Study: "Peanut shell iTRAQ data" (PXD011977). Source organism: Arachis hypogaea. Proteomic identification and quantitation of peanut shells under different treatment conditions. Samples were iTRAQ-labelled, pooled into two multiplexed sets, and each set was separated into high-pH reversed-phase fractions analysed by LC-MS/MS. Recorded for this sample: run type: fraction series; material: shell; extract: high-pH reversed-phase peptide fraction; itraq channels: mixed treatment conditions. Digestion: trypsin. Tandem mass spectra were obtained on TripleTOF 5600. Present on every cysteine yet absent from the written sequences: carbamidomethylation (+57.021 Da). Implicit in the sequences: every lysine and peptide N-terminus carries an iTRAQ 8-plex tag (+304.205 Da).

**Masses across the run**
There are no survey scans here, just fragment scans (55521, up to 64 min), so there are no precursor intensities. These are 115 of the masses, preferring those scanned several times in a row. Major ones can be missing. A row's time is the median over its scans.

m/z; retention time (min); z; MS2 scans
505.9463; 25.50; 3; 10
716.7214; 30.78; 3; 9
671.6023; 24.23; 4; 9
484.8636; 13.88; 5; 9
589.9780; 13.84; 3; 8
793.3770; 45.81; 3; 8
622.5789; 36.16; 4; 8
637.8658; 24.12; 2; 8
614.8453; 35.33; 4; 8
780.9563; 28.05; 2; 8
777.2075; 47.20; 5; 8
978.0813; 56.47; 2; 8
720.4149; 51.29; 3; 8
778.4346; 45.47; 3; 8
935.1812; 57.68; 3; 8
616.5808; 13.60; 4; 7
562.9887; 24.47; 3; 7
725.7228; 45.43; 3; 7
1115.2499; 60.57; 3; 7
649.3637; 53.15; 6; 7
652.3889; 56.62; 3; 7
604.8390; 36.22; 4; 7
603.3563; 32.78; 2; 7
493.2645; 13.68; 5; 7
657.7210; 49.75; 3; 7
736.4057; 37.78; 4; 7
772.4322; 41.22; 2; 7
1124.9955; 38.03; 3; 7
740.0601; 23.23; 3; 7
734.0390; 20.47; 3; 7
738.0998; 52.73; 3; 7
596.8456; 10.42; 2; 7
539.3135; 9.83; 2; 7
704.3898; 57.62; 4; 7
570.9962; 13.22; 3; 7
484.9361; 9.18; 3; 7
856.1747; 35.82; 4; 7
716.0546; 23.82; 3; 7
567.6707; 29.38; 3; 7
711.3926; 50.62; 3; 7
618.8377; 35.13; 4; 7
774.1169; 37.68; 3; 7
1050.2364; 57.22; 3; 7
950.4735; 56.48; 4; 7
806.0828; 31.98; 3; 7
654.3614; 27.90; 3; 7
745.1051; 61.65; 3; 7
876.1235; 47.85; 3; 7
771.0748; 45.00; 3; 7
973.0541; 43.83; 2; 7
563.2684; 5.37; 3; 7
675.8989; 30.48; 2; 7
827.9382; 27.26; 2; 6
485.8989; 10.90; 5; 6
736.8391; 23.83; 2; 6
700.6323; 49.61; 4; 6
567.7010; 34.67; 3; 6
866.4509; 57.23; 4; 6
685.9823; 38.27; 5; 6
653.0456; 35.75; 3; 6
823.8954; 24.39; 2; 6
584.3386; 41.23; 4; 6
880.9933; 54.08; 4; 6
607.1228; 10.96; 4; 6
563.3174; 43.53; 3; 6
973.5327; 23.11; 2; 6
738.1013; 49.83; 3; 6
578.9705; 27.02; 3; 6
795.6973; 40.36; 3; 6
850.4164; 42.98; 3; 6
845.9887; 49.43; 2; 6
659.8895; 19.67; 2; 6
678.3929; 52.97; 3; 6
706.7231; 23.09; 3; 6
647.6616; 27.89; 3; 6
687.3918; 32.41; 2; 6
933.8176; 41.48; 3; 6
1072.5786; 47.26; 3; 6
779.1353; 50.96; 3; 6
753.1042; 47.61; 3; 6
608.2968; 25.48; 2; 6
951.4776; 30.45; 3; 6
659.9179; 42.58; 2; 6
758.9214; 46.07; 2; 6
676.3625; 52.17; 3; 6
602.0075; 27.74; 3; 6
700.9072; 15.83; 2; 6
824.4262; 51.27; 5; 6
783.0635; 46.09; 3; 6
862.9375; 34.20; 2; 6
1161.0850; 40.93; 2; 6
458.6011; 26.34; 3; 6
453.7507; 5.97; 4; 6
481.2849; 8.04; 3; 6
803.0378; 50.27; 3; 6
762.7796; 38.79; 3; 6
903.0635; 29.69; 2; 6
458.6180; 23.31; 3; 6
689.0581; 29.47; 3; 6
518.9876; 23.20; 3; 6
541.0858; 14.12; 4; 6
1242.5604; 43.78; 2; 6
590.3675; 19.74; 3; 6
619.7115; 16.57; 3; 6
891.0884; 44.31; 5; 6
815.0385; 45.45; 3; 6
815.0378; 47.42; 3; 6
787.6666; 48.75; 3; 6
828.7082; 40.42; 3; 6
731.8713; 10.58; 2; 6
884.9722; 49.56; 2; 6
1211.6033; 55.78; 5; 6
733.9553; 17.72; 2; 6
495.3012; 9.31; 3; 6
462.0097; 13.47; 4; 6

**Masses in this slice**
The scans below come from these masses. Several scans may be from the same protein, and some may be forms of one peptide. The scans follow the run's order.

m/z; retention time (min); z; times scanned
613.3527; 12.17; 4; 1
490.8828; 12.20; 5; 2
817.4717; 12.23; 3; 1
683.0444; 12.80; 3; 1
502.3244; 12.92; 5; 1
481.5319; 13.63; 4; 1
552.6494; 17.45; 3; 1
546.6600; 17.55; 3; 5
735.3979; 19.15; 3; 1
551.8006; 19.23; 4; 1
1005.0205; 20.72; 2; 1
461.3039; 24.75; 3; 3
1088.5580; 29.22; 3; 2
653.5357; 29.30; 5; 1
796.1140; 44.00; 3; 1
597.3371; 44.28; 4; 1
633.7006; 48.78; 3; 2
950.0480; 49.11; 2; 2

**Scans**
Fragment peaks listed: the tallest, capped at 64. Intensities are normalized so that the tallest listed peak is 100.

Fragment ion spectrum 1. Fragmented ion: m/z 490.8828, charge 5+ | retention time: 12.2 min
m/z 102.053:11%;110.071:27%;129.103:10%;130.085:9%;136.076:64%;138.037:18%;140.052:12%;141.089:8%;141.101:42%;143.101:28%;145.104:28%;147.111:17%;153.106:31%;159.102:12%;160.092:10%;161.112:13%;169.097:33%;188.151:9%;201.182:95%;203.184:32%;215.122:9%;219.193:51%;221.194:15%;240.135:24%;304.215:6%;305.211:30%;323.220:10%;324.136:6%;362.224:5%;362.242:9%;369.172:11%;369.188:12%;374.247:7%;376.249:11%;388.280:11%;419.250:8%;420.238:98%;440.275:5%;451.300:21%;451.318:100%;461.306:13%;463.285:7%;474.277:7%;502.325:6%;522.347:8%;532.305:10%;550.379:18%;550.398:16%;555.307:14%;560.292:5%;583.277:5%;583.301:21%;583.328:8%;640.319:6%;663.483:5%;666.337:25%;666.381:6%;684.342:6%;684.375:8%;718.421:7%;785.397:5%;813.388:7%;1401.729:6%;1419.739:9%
Assignments: y1 451.318, b1 420.238, imm(Y) 136.076, whole tag 305.211, b3-18 666.337, PAA internal 240.135, b2 583.301, y2 550.379, a2 555.307, imm(E) 102.053, b7 1419.739, b4 813.388, b3 684.342, b7-18 1401.729, y3 663.483, a4 785.397
Best hit: DYTESSKPAAELVK
P(correct): 99%
From: phosphoenolpyruvate carboxylase (PEPC3, C9W979)

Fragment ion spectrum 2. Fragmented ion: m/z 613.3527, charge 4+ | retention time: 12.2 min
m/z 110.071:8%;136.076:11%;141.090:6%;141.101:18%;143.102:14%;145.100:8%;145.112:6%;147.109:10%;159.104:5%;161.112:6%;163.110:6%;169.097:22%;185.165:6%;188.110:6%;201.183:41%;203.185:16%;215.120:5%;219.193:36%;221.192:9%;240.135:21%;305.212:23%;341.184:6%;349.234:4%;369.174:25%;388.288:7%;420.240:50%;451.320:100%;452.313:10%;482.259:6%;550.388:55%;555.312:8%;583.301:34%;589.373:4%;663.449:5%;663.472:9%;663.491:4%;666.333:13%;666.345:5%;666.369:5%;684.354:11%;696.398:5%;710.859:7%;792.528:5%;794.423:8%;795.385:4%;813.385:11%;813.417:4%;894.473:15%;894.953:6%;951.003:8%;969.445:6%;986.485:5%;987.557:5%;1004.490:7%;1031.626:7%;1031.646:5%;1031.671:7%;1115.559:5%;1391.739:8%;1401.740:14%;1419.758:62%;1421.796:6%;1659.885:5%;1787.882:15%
Same neutral mass as scan 1, in a different charge state and at about the same time. Recurring here: that scan's b1, b2, b3, b4, b7, y1, y2 and y3.
Assignments: y1 451.320, b7 1419.758, y2 550.388, b1 420.240, b2 583.301, whole tag 305.212, PA internal 169.097, PAA internal 240.135, PA-28 internal 141.101, b11^2+ 894.473, b7-18 1401.740, imm(Y) 136.076, b4 813.385, b3 684.354, y3 663.472, a2 555.312, b9^2+ 794.423, b12^2+ 951.003, PAAEL internal 482.259, b6-18 969.445, y4 792.528, y7 1031.646, b3-18 666.345, b4-18 795.385
Best hit: DYTESSKPAAELVK
P(correct): 99%
From: phosphoenolpyruvate carboxylase (PEPC3, C9W979)

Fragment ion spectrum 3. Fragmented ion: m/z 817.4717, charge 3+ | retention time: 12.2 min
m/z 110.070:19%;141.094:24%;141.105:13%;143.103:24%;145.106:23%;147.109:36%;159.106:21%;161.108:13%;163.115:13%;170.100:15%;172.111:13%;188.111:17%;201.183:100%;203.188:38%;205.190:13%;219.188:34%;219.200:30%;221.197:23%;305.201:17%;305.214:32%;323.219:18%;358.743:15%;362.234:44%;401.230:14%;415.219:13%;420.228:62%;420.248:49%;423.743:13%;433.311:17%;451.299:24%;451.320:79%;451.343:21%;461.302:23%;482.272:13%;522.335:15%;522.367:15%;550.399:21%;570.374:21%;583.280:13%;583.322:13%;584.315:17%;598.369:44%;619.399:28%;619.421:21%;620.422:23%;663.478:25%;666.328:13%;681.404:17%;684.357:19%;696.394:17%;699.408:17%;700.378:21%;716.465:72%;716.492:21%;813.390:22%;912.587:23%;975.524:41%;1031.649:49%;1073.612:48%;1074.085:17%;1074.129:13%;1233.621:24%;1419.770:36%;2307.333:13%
The same neutral mass as scan 2, at another charge and at about the same time. Recurring here: that scan's b1, b3, b4, b7, y1, y2, y3 and y7.
Assignments: y1 451.320, y7 1031.649, b1 420.248, b7 1419.770, whole tag 305.214, y3 663.478, b4 813.390, y2 550.399, b3 684.357, y1-18 433.311
Best hit: DYTESSKPAAELVK
P(correct): 90%
From: phosphoenolpyruvate carboxylase (PEPC3, C9W979)

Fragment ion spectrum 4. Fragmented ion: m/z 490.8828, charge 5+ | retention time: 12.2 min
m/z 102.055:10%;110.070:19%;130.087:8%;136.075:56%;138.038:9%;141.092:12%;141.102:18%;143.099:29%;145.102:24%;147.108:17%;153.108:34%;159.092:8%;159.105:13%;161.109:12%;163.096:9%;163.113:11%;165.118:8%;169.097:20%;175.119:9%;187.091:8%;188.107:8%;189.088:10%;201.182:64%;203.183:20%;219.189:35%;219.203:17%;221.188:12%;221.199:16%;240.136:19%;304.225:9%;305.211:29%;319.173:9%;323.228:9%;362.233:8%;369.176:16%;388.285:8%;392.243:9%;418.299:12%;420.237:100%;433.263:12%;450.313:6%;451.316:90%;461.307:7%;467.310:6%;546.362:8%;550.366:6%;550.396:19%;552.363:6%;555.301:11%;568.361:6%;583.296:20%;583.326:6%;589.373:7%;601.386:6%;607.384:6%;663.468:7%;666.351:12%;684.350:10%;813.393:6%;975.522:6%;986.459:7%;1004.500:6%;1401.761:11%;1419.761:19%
The same precursor as scan 1 and at about the same time. The peaks in common include scan 1's b1, b2, b3, b4, b7, y1 and y3.
Assignments: b1 420.237, y1 451.316, imm(Y) 136.075, whole tag 305.211, b2 583.296, b7 1419.761, y2 550.396, PAAE internal 369.176, b3-18 666.351, a2 555.301, b7-18 1401.761, b3 684.350, imm(E) 102.055, a1 392.243, y3 663.468, b4 813.393
Best hit: DYTESSKPAAELVK
P(correct): 99%
From: phosphoenolpyruvate carboxylase (PEPC3, C9W979)

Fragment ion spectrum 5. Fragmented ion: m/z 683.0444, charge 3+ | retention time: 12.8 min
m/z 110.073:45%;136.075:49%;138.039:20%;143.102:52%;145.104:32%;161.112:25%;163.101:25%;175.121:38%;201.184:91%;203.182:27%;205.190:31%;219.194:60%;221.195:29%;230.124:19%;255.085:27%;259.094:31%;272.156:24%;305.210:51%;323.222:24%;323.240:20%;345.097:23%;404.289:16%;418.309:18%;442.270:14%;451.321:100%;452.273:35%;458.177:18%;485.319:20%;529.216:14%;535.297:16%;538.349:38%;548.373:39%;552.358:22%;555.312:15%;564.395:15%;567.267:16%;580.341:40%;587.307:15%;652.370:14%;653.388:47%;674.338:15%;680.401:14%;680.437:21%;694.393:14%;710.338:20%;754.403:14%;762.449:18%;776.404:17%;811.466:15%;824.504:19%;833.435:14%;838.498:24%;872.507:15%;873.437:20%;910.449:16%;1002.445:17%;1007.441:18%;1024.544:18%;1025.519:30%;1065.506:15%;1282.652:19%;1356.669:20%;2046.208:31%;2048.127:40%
Assignments: y1 451.321, y3 653.388, b2 580.341, y2 538.349, b1 452.273, b3 694.393
Best hit: FQNQSDVTGIN(+0.98)SK
P(correct): 60%
Other contenders: FQNQSDVTGINSK at M+1 [25%]
Deamidation and a 13C precursor both add about 1 Da.
From: Hpc2-related domain-containing protein (Ahy_A07g033777, A0A445CA45)

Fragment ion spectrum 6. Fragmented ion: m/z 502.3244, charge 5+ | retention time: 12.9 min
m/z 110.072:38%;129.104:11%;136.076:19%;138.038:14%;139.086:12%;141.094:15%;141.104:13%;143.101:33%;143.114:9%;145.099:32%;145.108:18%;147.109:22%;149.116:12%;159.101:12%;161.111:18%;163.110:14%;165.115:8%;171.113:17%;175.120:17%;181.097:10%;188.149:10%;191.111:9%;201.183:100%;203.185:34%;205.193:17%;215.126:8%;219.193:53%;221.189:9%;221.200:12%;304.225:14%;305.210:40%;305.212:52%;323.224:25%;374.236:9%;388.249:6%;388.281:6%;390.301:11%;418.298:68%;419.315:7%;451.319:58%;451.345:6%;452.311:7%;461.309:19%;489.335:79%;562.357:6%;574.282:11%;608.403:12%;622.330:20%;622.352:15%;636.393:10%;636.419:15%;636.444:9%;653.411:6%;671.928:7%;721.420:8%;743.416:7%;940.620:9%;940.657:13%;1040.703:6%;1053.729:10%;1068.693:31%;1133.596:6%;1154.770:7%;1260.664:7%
Assignments: b2 489.335, b1 418.298, y1 451.319, whole tag 305.212, b4 1068.693, y3 940.657, a3 608.403, a1 390.301, y4 1053.729, b3 636.393, y5 1154.770, y7^2+ 671.928, a4 1040.703
Best hit: IAFKPTSTIGKK
P(correct): 99%
From: Chorismate synthase (Ahy_A09g041490, A0A445BCY7)

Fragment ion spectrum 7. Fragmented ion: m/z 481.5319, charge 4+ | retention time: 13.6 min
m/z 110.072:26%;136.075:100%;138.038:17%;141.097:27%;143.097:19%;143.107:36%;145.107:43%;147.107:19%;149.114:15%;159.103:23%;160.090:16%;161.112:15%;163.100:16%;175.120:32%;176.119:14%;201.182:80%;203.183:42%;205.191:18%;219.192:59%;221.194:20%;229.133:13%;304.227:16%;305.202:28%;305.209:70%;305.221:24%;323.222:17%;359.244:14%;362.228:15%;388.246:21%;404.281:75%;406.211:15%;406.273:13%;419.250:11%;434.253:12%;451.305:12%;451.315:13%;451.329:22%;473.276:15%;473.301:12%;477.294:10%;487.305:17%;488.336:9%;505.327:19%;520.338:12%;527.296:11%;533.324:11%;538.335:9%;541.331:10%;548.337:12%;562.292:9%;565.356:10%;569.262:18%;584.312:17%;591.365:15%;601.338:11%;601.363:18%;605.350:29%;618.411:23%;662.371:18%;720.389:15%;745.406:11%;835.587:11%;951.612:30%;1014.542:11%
Assignments: b1 404.281, y1 175.120, b3 951.612, b5^2+ 605.350, y5-17 584.312, y4 473.276, y3 359.244, y2-17 229.133, y5 601.338
Best hit: VKDEELQNLAR
P(correct): 99%
From: PH domain-containing protein (Ahy_A07g031422, A0A445C3S4)

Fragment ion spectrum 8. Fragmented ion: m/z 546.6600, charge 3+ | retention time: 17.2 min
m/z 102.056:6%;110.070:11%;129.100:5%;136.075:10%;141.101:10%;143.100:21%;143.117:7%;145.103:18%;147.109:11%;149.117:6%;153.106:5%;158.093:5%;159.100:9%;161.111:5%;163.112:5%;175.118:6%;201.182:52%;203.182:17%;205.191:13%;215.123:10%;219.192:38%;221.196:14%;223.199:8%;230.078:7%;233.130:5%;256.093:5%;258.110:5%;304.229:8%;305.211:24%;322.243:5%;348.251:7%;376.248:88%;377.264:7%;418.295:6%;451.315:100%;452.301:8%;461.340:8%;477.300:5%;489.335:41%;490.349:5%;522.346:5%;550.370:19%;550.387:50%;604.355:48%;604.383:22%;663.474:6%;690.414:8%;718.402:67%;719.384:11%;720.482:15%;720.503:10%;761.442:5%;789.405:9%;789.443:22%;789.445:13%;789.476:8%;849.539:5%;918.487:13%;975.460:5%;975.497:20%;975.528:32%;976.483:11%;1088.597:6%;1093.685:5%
Assignments: y1 451.315, b1 376.248, b4 718.402, y2 550.387, b3 604.355, b2 489.335, whole tag 305.211, b5 789.443, b7 975.497, y4 720.482, b6 918.487, a4 690.414, a2 461.340, a1 348.251, DN internal 230.078, imm(E) 102.056, y3 663.474, b8 1088.597, y5 849.539, a5 761.442, AEG internal 258.110
Best hit: AIDNAEGLVK
P(correct): 99%
From: Dihydrolipoyl dehydrogenase (Ahy_B01g055422, A0A445AW73)

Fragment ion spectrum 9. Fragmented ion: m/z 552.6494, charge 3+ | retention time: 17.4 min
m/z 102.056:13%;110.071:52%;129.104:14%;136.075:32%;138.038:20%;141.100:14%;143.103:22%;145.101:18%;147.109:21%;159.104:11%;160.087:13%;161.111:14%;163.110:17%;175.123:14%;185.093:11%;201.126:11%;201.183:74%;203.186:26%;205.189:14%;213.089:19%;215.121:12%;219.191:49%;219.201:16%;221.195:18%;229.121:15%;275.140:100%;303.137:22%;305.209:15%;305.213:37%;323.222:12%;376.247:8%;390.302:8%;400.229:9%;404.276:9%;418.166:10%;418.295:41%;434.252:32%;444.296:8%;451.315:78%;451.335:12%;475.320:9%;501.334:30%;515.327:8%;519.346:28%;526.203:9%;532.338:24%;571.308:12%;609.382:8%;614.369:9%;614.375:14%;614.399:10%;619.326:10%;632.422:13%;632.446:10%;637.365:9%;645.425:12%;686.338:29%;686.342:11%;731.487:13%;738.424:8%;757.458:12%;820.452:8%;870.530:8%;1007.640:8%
Assignments: imm(H) 110.071, whole tag 305.213, b1 434.252, imm(E) 102.056, b2 571.308, y7 757.458, b3 686.342, y4 444.296, y8 870.530, y5 515.327
Best hit: EHDVILEAAVVR at M+1
P(correct): 60%
From: PH domain-containing protein (Ahy_A07g031422, A0A445C3S4), if the peptide is right

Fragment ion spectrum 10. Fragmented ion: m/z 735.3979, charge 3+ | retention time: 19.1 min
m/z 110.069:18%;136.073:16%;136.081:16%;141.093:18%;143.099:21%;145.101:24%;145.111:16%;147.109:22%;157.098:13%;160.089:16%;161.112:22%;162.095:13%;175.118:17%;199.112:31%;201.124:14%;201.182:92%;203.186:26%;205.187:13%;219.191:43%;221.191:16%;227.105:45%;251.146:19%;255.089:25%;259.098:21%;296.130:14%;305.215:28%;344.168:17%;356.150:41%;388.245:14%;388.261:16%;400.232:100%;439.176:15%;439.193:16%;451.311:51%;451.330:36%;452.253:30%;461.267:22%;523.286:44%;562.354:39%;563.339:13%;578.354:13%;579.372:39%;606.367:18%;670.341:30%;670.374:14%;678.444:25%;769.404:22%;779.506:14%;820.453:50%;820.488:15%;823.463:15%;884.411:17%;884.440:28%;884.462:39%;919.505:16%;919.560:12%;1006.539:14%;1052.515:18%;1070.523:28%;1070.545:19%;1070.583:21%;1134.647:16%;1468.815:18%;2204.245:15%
Assignments: y1 451.311, b5-64 820.453, b2 523.286, y2 579.372, y2-17 562.354, b3 670.341, b1 452.253, b5 884.440, y3 678.444, b7 1070.545, y7 1134.647, y4 779.506
Best hit: M(+15.99)AFVDVSPEETVQK
P(correct): 99%
From: Protein TIC 40, chloroplastic (Ahy_B01g051547, A0A445AM53)

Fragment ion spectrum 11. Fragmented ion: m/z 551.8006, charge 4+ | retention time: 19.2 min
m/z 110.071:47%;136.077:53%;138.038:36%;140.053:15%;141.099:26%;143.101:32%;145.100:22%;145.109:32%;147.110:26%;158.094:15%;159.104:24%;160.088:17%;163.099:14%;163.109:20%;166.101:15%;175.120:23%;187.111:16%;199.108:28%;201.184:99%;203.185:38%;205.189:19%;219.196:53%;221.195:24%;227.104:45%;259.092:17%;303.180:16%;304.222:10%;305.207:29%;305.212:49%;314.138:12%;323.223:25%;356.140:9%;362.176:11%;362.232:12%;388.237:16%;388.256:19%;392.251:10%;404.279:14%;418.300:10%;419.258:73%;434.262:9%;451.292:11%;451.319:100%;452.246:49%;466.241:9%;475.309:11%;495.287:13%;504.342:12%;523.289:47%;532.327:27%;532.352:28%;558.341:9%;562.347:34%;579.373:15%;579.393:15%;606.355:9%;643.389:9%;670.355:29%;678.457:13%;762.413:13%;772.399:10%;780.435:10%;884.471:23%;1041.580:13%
Same neutral mass as scan 10, in a different charge state and at about the same time. Recurring here: scan 10's b1, b2, b3, y1, y2 and y3.
Assignments: y1 451.319, whole tag 305.212, b1 452.246, b2 523.289, y2-17 562.347, b3 670.355, y2 579.373, y3 678.457, a2 495.287, b3-64 606.355
Best hit: M(+15.99)AFVDVSPEETVQK
P(correct): 90%
From: Protein TIC 40, chloroplastic (Ahy_B01g051547, A0A445AM53)

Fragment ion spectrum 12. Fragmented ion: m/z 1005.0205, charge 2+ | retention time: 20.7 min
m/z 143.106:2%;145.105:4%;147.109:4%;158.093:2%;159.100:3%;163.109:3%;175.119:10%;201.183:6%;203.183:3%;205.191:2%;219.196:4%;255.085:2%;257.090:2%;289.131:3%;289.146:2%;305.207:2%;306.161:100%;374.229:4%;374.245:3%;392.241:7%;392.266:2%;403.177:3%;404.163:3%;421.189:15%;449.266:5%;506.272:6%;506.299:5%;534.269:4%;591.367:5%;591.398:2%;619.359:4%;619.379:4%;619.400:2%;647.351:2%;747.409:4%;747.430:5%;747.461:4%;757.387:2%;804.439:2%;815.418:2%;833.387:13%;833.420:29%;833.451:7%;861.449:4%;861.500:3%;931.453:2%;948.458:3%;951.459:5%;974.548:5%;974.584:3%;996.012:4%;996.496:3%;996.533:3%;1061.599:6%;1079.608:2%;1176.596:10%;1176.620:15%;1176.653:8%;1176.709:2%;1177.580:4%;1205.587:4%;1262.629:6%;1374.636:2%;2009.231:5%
Assignments: y2 306.161, y7 833.420, y3 421.189, b10 1176.620, y1 175.119, b1 392.241, y12 1262.629, b9 1061.599, b8 974.548, b5 747.430, b2 449.266, precursor-18^2+ 996.012, y4 534.269, b4 619.379, y11 1205.587, y3-17 404.163, precursor-17^2+ 996.496, y3-18 403.177, y8 948.458, y2-17 289.131, b6 804.439, y1-17 158.093, y7-18 815.418, y5 647.351
Best hit: SGGIQGGISN(+0.98)GEIIN(+0.98)MR
P(correct): 99%
From: Chorismate synthase (Ahy_A09g041490, A0A445BCY7)

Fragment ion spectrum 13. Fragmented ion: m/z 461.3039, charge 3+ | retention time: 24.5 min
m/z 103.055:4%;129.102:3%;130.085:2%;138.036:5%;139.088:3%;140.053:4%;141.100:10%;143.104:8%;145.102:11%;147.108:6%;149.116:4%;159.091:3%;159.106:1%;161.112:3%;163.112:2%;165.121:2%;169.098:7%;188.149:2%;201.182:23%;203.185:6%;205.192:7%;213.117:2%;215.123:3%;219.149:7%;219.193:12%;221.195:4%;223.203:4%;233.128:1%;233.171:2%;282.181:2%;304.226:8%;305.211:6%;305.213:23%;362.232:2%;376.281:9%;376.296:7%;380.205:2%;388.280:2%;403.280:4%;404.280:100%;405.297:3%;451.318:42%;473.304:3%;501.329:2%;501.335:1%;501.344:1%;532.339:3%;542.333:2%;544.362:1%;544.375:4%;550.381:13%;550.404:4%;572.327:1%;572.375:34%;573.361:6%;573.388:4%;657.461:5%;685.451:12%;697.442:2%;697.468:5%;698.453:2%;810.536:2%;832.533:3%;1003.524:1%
Assignments: b1 404.280, y1 451.318, b3 572.375, whole tag 305.213, y2 550.381, b4 685.451, PA-28 internal 141.100, a1 376.281, PA internal 169.098, a4 657.461, a3 544.375, b5 832.533, PAI internal 282.181, y3 697.442, y4 810.536, b2 501.335
Best hit: VPAIFVK
P(correct): 99%
From: Nucleoside phosphorylase domain-containing protein (Ahy_A08g038018, A0A445BSI7)

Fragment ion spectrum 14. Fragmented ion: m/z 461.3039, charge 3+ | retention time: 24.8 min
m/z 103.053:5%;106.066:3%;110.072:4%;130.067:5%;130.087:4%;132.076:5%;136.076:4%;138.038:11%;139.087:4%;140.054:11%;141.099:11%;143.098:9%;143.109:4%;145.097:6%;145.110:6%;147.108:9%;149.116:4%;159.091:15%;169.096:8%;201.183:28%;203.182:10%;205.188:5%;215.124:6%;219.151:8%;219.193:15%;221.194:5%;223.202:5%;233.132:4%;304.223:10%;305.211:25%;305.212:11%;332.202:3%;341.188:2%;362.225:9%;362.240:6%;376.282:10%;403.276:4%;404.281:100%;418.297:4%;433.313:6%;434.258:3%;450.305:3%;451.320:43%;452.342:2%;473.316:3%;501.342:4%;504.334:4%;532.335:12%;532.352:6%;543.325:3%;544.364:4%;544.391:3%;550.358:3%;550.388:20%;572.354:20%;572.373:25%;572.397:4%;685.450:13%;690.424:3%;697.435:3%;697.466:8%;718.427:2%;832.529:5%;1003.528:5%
The same precursor as scan 13 and at about the same time. Recurring here: scan 13's b1, b2, b3, b4, b5, y1 and y2.
Assignments: b1 404.281, y1 451.320, b3 572.373, y2 550.388, b4 685.450, whole tag 305.212, a1 376.282, y3 697.466, b5 832.529, b2 501.342
Best hit: VPAIFVK
P(correct): 99%
From: Nucleoside phosphorylase domain-containing protein (Ahy_A08g038018, A0A445BSI7)

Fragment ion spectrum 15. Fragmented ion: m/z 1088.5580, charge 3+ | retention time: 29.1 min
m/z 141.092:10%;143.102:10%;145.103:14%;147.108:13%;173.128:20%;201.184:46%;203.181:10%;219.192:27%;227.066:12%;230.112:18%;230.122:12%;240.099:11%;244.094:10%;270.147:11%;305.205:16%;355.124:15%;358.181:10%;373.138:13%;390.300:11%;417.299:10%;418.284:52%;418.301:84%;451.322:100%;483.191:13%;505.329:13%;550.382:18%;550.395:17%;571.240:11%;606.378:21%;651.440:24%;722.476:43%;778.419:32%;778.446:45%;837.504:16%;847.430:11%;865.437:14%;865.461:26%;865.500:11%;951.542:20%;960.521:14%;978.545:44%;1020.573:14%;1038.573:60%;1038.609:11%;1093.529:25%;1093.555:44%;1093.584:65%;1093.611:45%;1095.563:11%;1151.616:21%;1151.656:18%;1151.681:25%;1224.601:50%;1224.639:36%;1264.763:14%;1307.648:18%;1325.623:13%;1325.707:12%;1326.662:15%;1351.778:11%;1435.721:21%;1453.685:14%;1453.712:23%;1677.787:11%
Assignments: y1 451.322, b1 418.301, y7 1038.573, b9 1224.601, b8 1093.555, b7 978.545, y4 722.476, b5 778.419, b6 865.461, y3 651.440, b11 1453.712, b11-18 1435.721, b3 606.378, y6 951.542, y8 1151.656, TQ internal 230.112, y2 550.382, b10-18 1307.648, y5 837.504, QDE-18 internal 355.124, y9 1264.763, b7-18 960.521, y7-18 1020.573, b2 505.329, QDE internal 373.138, a1 390.300, y10 1351.778, b6-18 847.430, QD internal 244.094
Best hit: LSTGDSLDMTQQDESSIISNDATVK
P(correct): 99%
From: Nucleoside phosphorylase domain-containing protein (Ahy_A08g038018, A0A445BSI7)

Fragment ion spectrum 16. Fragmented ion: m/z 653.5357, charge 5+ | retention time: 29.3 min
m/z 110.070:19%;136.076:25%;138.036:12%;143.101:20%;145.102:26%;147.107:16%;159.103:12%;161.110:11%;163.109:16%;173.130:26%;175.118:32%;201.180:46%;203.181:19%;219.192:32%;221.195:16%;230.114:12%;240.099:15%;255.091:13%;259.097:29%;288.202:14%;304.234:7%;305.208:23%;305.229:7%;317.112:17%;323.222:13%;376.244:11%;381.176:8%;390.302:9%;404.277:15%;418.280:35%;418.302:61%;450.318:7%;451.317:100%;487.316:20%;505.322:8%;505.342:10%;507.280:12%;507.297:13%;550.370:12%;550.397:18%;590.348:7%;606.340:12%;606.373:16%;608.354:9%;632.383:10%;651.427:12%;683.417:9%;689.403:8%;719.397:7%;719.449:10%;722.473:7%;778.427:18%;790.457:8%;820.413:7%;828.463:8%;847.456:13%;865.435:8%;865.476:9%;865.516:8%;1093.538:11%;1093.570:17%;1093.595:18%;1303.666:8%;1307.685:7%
The same neutral mass as scan 15, at another charge and at about the same time. Recurring here: that scan's b1, b2, b3, b5, b8, y1, y3 and y4.
Assignments: y1 451.317, b1 418.302, b2-18 487.316, b5 778.427, y2 550.397, b8 1093.570, SND internal 317.112, b3 606.373, b6-18 847.456, y3 651.427, a1 390.302, b2 505.322, y4 722.473
Best hit: LSTGDSLDMTQQDESSIISNDATVK
P(correct): 90%
From: Nucleoside phosphorylase domain-containing protein (Ahy_A08g038018, A0A445BSI7)

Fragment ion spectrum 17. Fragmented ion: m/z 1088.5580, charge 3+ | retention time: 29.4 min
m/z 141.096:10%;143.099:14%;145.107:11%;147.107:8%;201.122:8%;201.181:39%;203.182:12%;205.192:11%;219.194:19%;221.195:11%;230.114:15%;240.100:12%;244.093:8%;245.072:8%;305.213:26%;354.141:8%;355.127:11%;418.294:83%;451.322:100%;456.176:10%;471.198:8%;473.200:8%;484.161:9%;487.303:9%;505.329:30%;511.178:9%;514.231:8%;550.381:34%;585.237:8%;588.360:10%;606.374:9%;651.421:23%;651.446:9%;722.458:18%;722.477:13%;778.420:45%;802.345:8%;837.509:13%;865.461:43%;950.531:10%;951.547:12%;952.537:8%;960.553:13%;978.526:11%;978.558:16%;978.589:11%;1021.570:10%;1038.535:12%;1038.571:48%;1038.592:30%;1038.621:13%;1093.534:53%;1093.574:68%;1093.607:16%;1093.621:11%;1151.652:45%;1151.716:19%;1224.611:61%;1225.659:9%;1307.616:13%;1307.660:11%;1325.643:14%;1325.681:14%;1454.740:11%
Same precursor as scan 15 and at about the same time. The peaks in common include scan 15's y1, y2, y3, y4, y5, y6, y7 and y8.
Assignments: y1 451.322, b1 418.294, b8 1093.574, b9 1224.611, y7 1038.571, b5 778.420, y8 1151.652, b6 865.461, y2 550.381, b2 505.329, whole tag 305.213, TQ internal 230.114, b10 1325.643, y5 837.509, y4 722.477, y6 951.547, b10-18 1307.660, b7 978.526, b3-18 588.360, y3 651.446, b3 606.374, QD internal 244.093, TQQD internal 473.200, SL internal 201.122
Best hit: LSTGDSLDMTQQDESSIISNDATVK
P(correct): 99%
From: Nucleoside phosphorylase domain-containing protein (Ahy_A08g038018, A0A445BSI7)

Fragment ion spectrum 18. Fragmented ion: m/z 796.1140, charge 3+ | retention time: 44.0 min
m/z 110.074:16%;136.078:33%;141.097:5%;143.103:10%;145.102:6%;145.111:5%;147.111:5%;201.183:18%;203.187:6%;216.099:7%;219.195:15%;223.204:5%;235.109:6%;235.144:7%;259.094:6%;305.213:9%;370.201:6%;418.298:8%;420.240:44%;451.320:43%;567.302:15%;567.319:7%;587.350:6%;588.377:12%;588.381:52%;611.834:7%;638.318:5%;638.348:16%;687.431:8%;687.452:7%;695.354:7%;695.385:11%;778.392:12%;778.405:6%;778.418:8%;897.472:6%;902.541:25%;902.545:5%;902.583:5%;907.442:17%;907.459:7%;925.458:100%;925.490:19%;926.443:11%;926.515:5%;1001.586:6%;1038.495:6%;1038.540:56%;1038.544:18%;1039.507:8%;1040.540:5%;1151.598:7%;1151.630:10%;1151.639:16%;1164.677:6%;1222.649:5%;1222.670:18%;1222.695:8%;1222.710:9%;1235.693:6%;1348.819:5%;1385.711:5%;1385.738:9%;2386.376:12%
Assignments: b6 925.458, b7 1038.540, b1 420.240, y1 451.320, imm(Y) 136.078, y5 902.541, b9 1222.670, b6-18 907.442, b3 638.348, imm(H) 110.074, b2 567.302, y2 588.377, b8 1151.630, b10 1385.738, whole tag 305.213, b4 695.354, y3 687.452, SQ internal 216.099, b5-18 778.405, AY internal 235.109, y7 1164.677, y6 1001.586, y8 1235.693
Best hit: DFAGTEILAYVSQVHK
P(correct): 99%
From: Chorismate synthase (Ahy_A09g041490, A0A445BCY7)

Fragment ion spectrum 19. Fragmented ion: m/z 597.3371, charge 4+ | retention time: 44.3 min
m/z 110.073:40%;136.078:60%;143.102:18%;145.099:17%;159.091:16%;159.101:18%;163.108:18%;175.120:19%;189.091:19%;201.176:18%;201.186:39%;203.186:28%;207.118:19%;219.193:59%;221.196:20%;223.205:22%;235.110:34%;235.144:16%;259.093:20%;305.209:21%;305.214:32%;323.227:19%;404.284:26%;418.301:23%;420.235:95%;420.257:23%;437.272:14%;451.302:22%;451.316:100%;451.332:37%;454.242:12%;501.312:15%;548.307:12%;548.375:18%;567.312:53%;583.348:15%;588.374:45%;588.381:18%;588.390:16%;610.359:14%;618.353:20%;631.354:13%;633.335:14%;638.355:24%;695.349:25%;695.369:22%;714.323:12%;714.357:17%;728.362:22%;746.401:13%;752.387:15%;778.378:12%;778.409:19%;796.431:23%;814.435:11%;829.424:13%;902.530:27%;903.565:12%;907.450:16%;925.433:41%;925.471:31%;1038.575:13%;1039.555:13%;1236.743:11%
The same neutral mass as scan 18, at another charge and at about the same time. The peaks in common include that scan's b1, b2, b3, b4, b6, y1, y2 and y5.
Assignments: y1 451.316, b1 420.235, imm(Y) 136.078, b2 567.312, y2 588.374, imm(H) 110.073, whole tag 305.214, b6 925.471, y5 902.530, b3 638.355, b4 695.369, y8^2+ 618.353, b5-18 778.409, b6-18 907.450, y6^2+ 501.312, a3 610.359
Best hit: DFAGTEILAYVSQVHK
P(correct): 99%
From: Chorismate synthase (Ahy_A09g041490, A0A445BCY7)

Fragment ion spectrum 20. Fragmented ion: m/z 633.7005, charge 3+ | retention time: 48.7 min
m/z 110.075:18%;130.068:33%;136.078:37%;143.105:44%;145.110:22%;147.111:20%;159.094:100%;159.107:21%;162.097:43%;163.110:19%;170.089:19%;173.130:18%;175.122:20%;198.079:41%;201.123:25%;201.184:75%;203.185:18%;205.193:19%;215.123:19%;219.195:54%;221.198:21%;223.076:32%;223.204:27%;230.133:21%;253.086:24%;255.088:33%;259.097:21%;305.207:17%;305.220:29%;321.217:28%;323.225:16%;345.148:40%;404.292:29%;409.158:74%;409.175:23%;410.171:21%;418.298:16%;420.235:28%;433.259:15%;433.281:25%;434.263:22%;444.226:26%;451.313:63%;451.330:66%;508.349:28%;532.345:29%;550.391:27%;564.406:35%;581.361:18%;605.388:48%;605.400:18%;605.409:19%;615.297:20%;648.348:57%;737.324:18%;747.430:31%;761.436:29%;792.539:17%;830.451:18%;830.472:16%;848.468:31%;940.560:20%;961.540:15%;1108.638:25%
Assignments: imm(W) 159.094, y1 451.313, b3 648.348, y3 605.388, b5 848.468, b4 761.436, b1 420.235, y2 508.349, b7 1108.638, b5-18 830.451, b6 961.540
Best hit: DLDISLFWPGK
P(correct): 99%
From: Nucleoside phosphorylase domain-containing protein (Ahy_A08g038018, A0A445BSI7)

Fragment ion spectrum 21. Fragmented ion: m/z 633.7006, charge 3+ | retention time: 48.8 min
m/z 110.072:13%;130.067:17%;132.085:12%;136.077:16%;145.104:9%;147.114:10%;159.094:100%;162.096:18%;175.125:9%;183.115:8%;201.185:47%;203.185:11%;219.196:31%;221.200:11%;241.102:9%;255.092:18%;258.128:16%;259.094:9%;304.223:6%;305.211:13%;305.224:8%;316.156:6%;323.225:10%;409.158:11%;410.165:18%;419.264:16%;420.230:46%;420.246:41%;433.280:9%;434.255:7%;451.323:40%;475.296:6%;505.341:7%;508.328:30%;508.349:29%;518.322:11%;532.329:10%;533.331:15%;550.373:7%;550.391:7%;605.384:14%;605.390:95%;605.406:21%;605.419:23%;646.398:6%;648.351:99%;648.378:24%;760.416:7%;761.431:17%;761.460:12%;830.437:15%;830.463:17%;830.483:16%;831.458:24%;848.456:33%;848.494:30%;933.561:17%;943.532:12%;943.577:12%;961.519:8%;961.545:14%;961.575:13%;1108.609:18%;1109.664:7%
Same precursor as scan 20 and at about the same time. The peaks in common include that scan's b1, b3, b4, b5, b6, y1, y2 and y3.
Assignments: imm(W) 159.094, b3 648.351, y3 605.390, b1 420.246, y1 451.323, b5 848.456, y2 508.349, b7 1108.609, b5-18 830.463, b4 761.431, a6 933.561, b2 533.331, b6 961.545, whole tag 305.211, b6-18 943.532
Best hit: DLDISLFWPGK
P(correct): 99%
From: Nucleoside phosphorylase domain-containing protein (Ahy_A08g038018, A0A445BSI7)

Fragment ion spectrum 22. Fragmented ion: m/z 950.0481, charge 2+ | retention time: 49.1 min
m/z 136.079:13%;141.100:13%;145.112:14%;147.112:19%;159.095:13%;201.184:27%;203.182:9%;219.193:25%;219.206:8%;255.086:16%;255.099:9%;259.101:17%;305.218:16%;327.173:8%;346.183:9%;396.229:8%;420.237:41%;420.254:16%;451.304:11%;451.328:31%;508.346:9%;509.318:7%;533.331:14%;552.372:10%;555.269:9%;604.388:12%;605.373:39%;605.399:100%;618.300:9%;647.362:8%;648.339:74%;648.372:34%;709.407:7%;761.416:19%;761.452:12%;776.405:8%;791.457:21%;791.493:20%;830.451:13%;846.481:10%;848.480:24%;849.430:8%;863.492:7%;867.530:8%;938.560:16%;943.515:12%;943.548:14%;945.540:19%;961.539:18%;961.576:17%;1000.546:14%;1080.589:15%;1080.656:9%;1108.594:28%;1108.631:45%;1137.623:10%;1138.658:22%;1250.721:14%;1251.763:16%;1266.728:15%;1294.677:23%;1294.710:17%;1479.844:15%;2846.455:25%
The same neutral mass as scan 21, at another charge and at about the same time. The peaks in common include scan 21's b1, b2, b3, b6, b7, y1, y2 and y3.
Assignments: y3 605.399, b3 648.339, b7 1108.631, b1 420.237, y1 451.328, b5 848.480, y7 1138.658, y4 791.457, b6 961.539, b8 1294.710, y5 938.560, y8 1251.763, y10 1479.844, b2 533.331, b6-18 943.548, imm(W) 159.095, b5-18 830.451, b4 761.452, y2 508.346
Best hit: DLDISLFWPGK
P(correct): 99%
From: Nucleoside phosphorylase domain-containing protein (Ahy_A08g038018, A0A445BSI7)

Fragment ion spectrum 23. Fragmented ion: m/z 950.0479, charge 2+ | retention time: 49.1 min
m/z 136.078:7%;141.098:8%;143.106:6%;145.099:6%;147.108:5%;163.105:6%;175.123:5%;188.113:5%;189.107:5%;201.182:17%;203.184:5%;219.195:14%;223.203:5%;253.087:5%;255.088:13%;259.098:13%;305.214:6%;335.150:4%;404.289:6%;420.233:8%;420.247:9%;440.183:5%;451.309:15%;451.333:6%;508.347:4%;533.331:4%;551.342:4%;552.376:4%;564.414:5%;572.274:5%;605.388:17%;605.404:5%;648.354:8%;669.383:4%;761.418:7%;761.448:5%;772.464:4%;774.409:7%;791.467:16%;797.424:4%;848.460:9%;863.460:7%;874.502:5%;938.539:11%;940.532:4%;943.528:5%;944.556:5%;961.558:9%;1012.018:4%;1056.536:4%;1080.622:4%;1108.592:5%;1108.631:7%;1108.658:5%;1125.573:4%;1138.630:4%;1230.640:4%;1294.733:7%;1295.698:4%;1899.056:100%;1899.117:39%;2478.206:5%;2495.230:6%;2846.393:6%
The same precursor as scan 22 and at about the same time. The peaks in common include scan 22's b3, b4, b6, b7, y2, y3, y4 and y5.
Assignments: y3 605.388, y4 791.467, y5 938.539, b5 848.460, b6 961.558, b3 648.354, b1 420.233, b7 1108.631, whole tag 305.214, b6-18 943.528, b4 761.448, b2 533.331, y2 508.347
Best hit: DLDISLFWPGK
P(correct): 99%
From: Nucleoside phosphorylase domain-containing protein (Ahy_A08g038018, A0A445BSI7)

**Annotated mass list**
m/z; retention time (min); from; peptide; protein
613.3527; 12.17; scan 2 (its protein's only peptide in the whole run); DYTESSKPAAELVK; PEPC3 (rests on one peptide)
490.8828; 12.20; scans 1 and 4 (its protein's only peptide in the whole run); DYTESSKPAAELVK; PEPC3 (rests on one peptide)
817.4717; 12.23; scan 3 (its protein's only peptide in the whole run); DYTESSKPAAELVK; PEPC3 (rests on one peptide)
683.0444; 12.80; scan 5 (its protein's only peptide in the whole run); FQNQSDVTGIN(+0.98)SK (uncertain); Hpc2-related domain-containing protein (A0A445CA45) (rests on one peptide)
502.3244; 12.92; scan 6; IAFKPTSTIGKK; Chorismate synthase (A0A445BCY7)
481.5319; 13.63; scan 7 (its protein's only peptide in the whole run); VKDEELQNLAR; PH domain-containing protein (A0A445C3S4) (rests on one peptide)
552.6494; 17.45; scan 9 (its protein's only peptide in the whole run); EHDVILEAAVVR at M+1 (uncertain); PH domain-containing protein (A0A445C3S4), if the peptide is right (rests on one peptide)
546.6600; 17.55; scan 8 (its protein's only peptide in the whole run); AIDNAEGLVK; Dihydrolipoyl dehydrogenase (A0A445AW73) (rests on one peptide)
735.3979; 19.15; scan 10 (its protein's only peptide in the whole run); M(+15.99)AFVDVSPEETVQK; Protein TIC 40, chloroplastic (A0A445AM53) (rests on one peptide)
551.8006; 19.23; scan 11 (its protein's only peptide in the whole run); M(+15.99)AFVDVSPEETVQK; Protein TIC 40, chloroplastic (A0A445AM53) (rests on one peptide)
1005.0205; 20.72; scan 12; SGGIQGGISN(+0.98)GEIIN(+0.98)MR; Chorismate synthase (A0A445BCY7)
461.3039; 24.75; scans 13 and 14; VPAIFVK; Nucleoside phosphorylase domain-containing protein (A0A445BSI7)
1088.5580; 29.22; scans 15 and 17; LSTGDSLDMTQQDESSIISNDATVK; Nucleoside phosphorylase domain-containing protein (A0A445BSI7)
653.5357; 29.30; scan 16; LSTGDSLDMTQQDESSIISNDATVK; Nucleoside phosphorylase domain-containing protein (A0A445BSI7)
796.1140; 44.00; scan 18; DFAGTEILAYVSQVHK; Chorismate synthase (A0A445BCY7)
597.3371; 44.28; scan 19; DFAGTEILAYVSQVHK; Chorismate synthase (A0A445BCY7)
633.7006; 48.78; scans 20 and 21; DLDISLFWPGK; Nucleoside phosphorylase domain-containing protein (A0A445BSI7)
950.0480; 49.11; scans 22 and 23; DLDISLFWPGK; Nucleoside phosphorylase domain-containing protein (A0A445BSI7)

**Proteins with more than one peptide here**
- Scans 6, 12, 18 and 19: 3 peptides of Chorismate synthase (Ahy_A09g041490, A0A445BCY7). These scans cover residues 294-309 and 432-460 of its 534 residues.
- Scans 13, 14, 15, 16, 17, 20, 21, 22 and 23: 3 peptides of Nucleoside phosphorylase domain-containing protein (Ahy_A08g038018, A0A445BSI7). These scans cover residues 68-78, 172-196 and 212-218 of its 264 residues.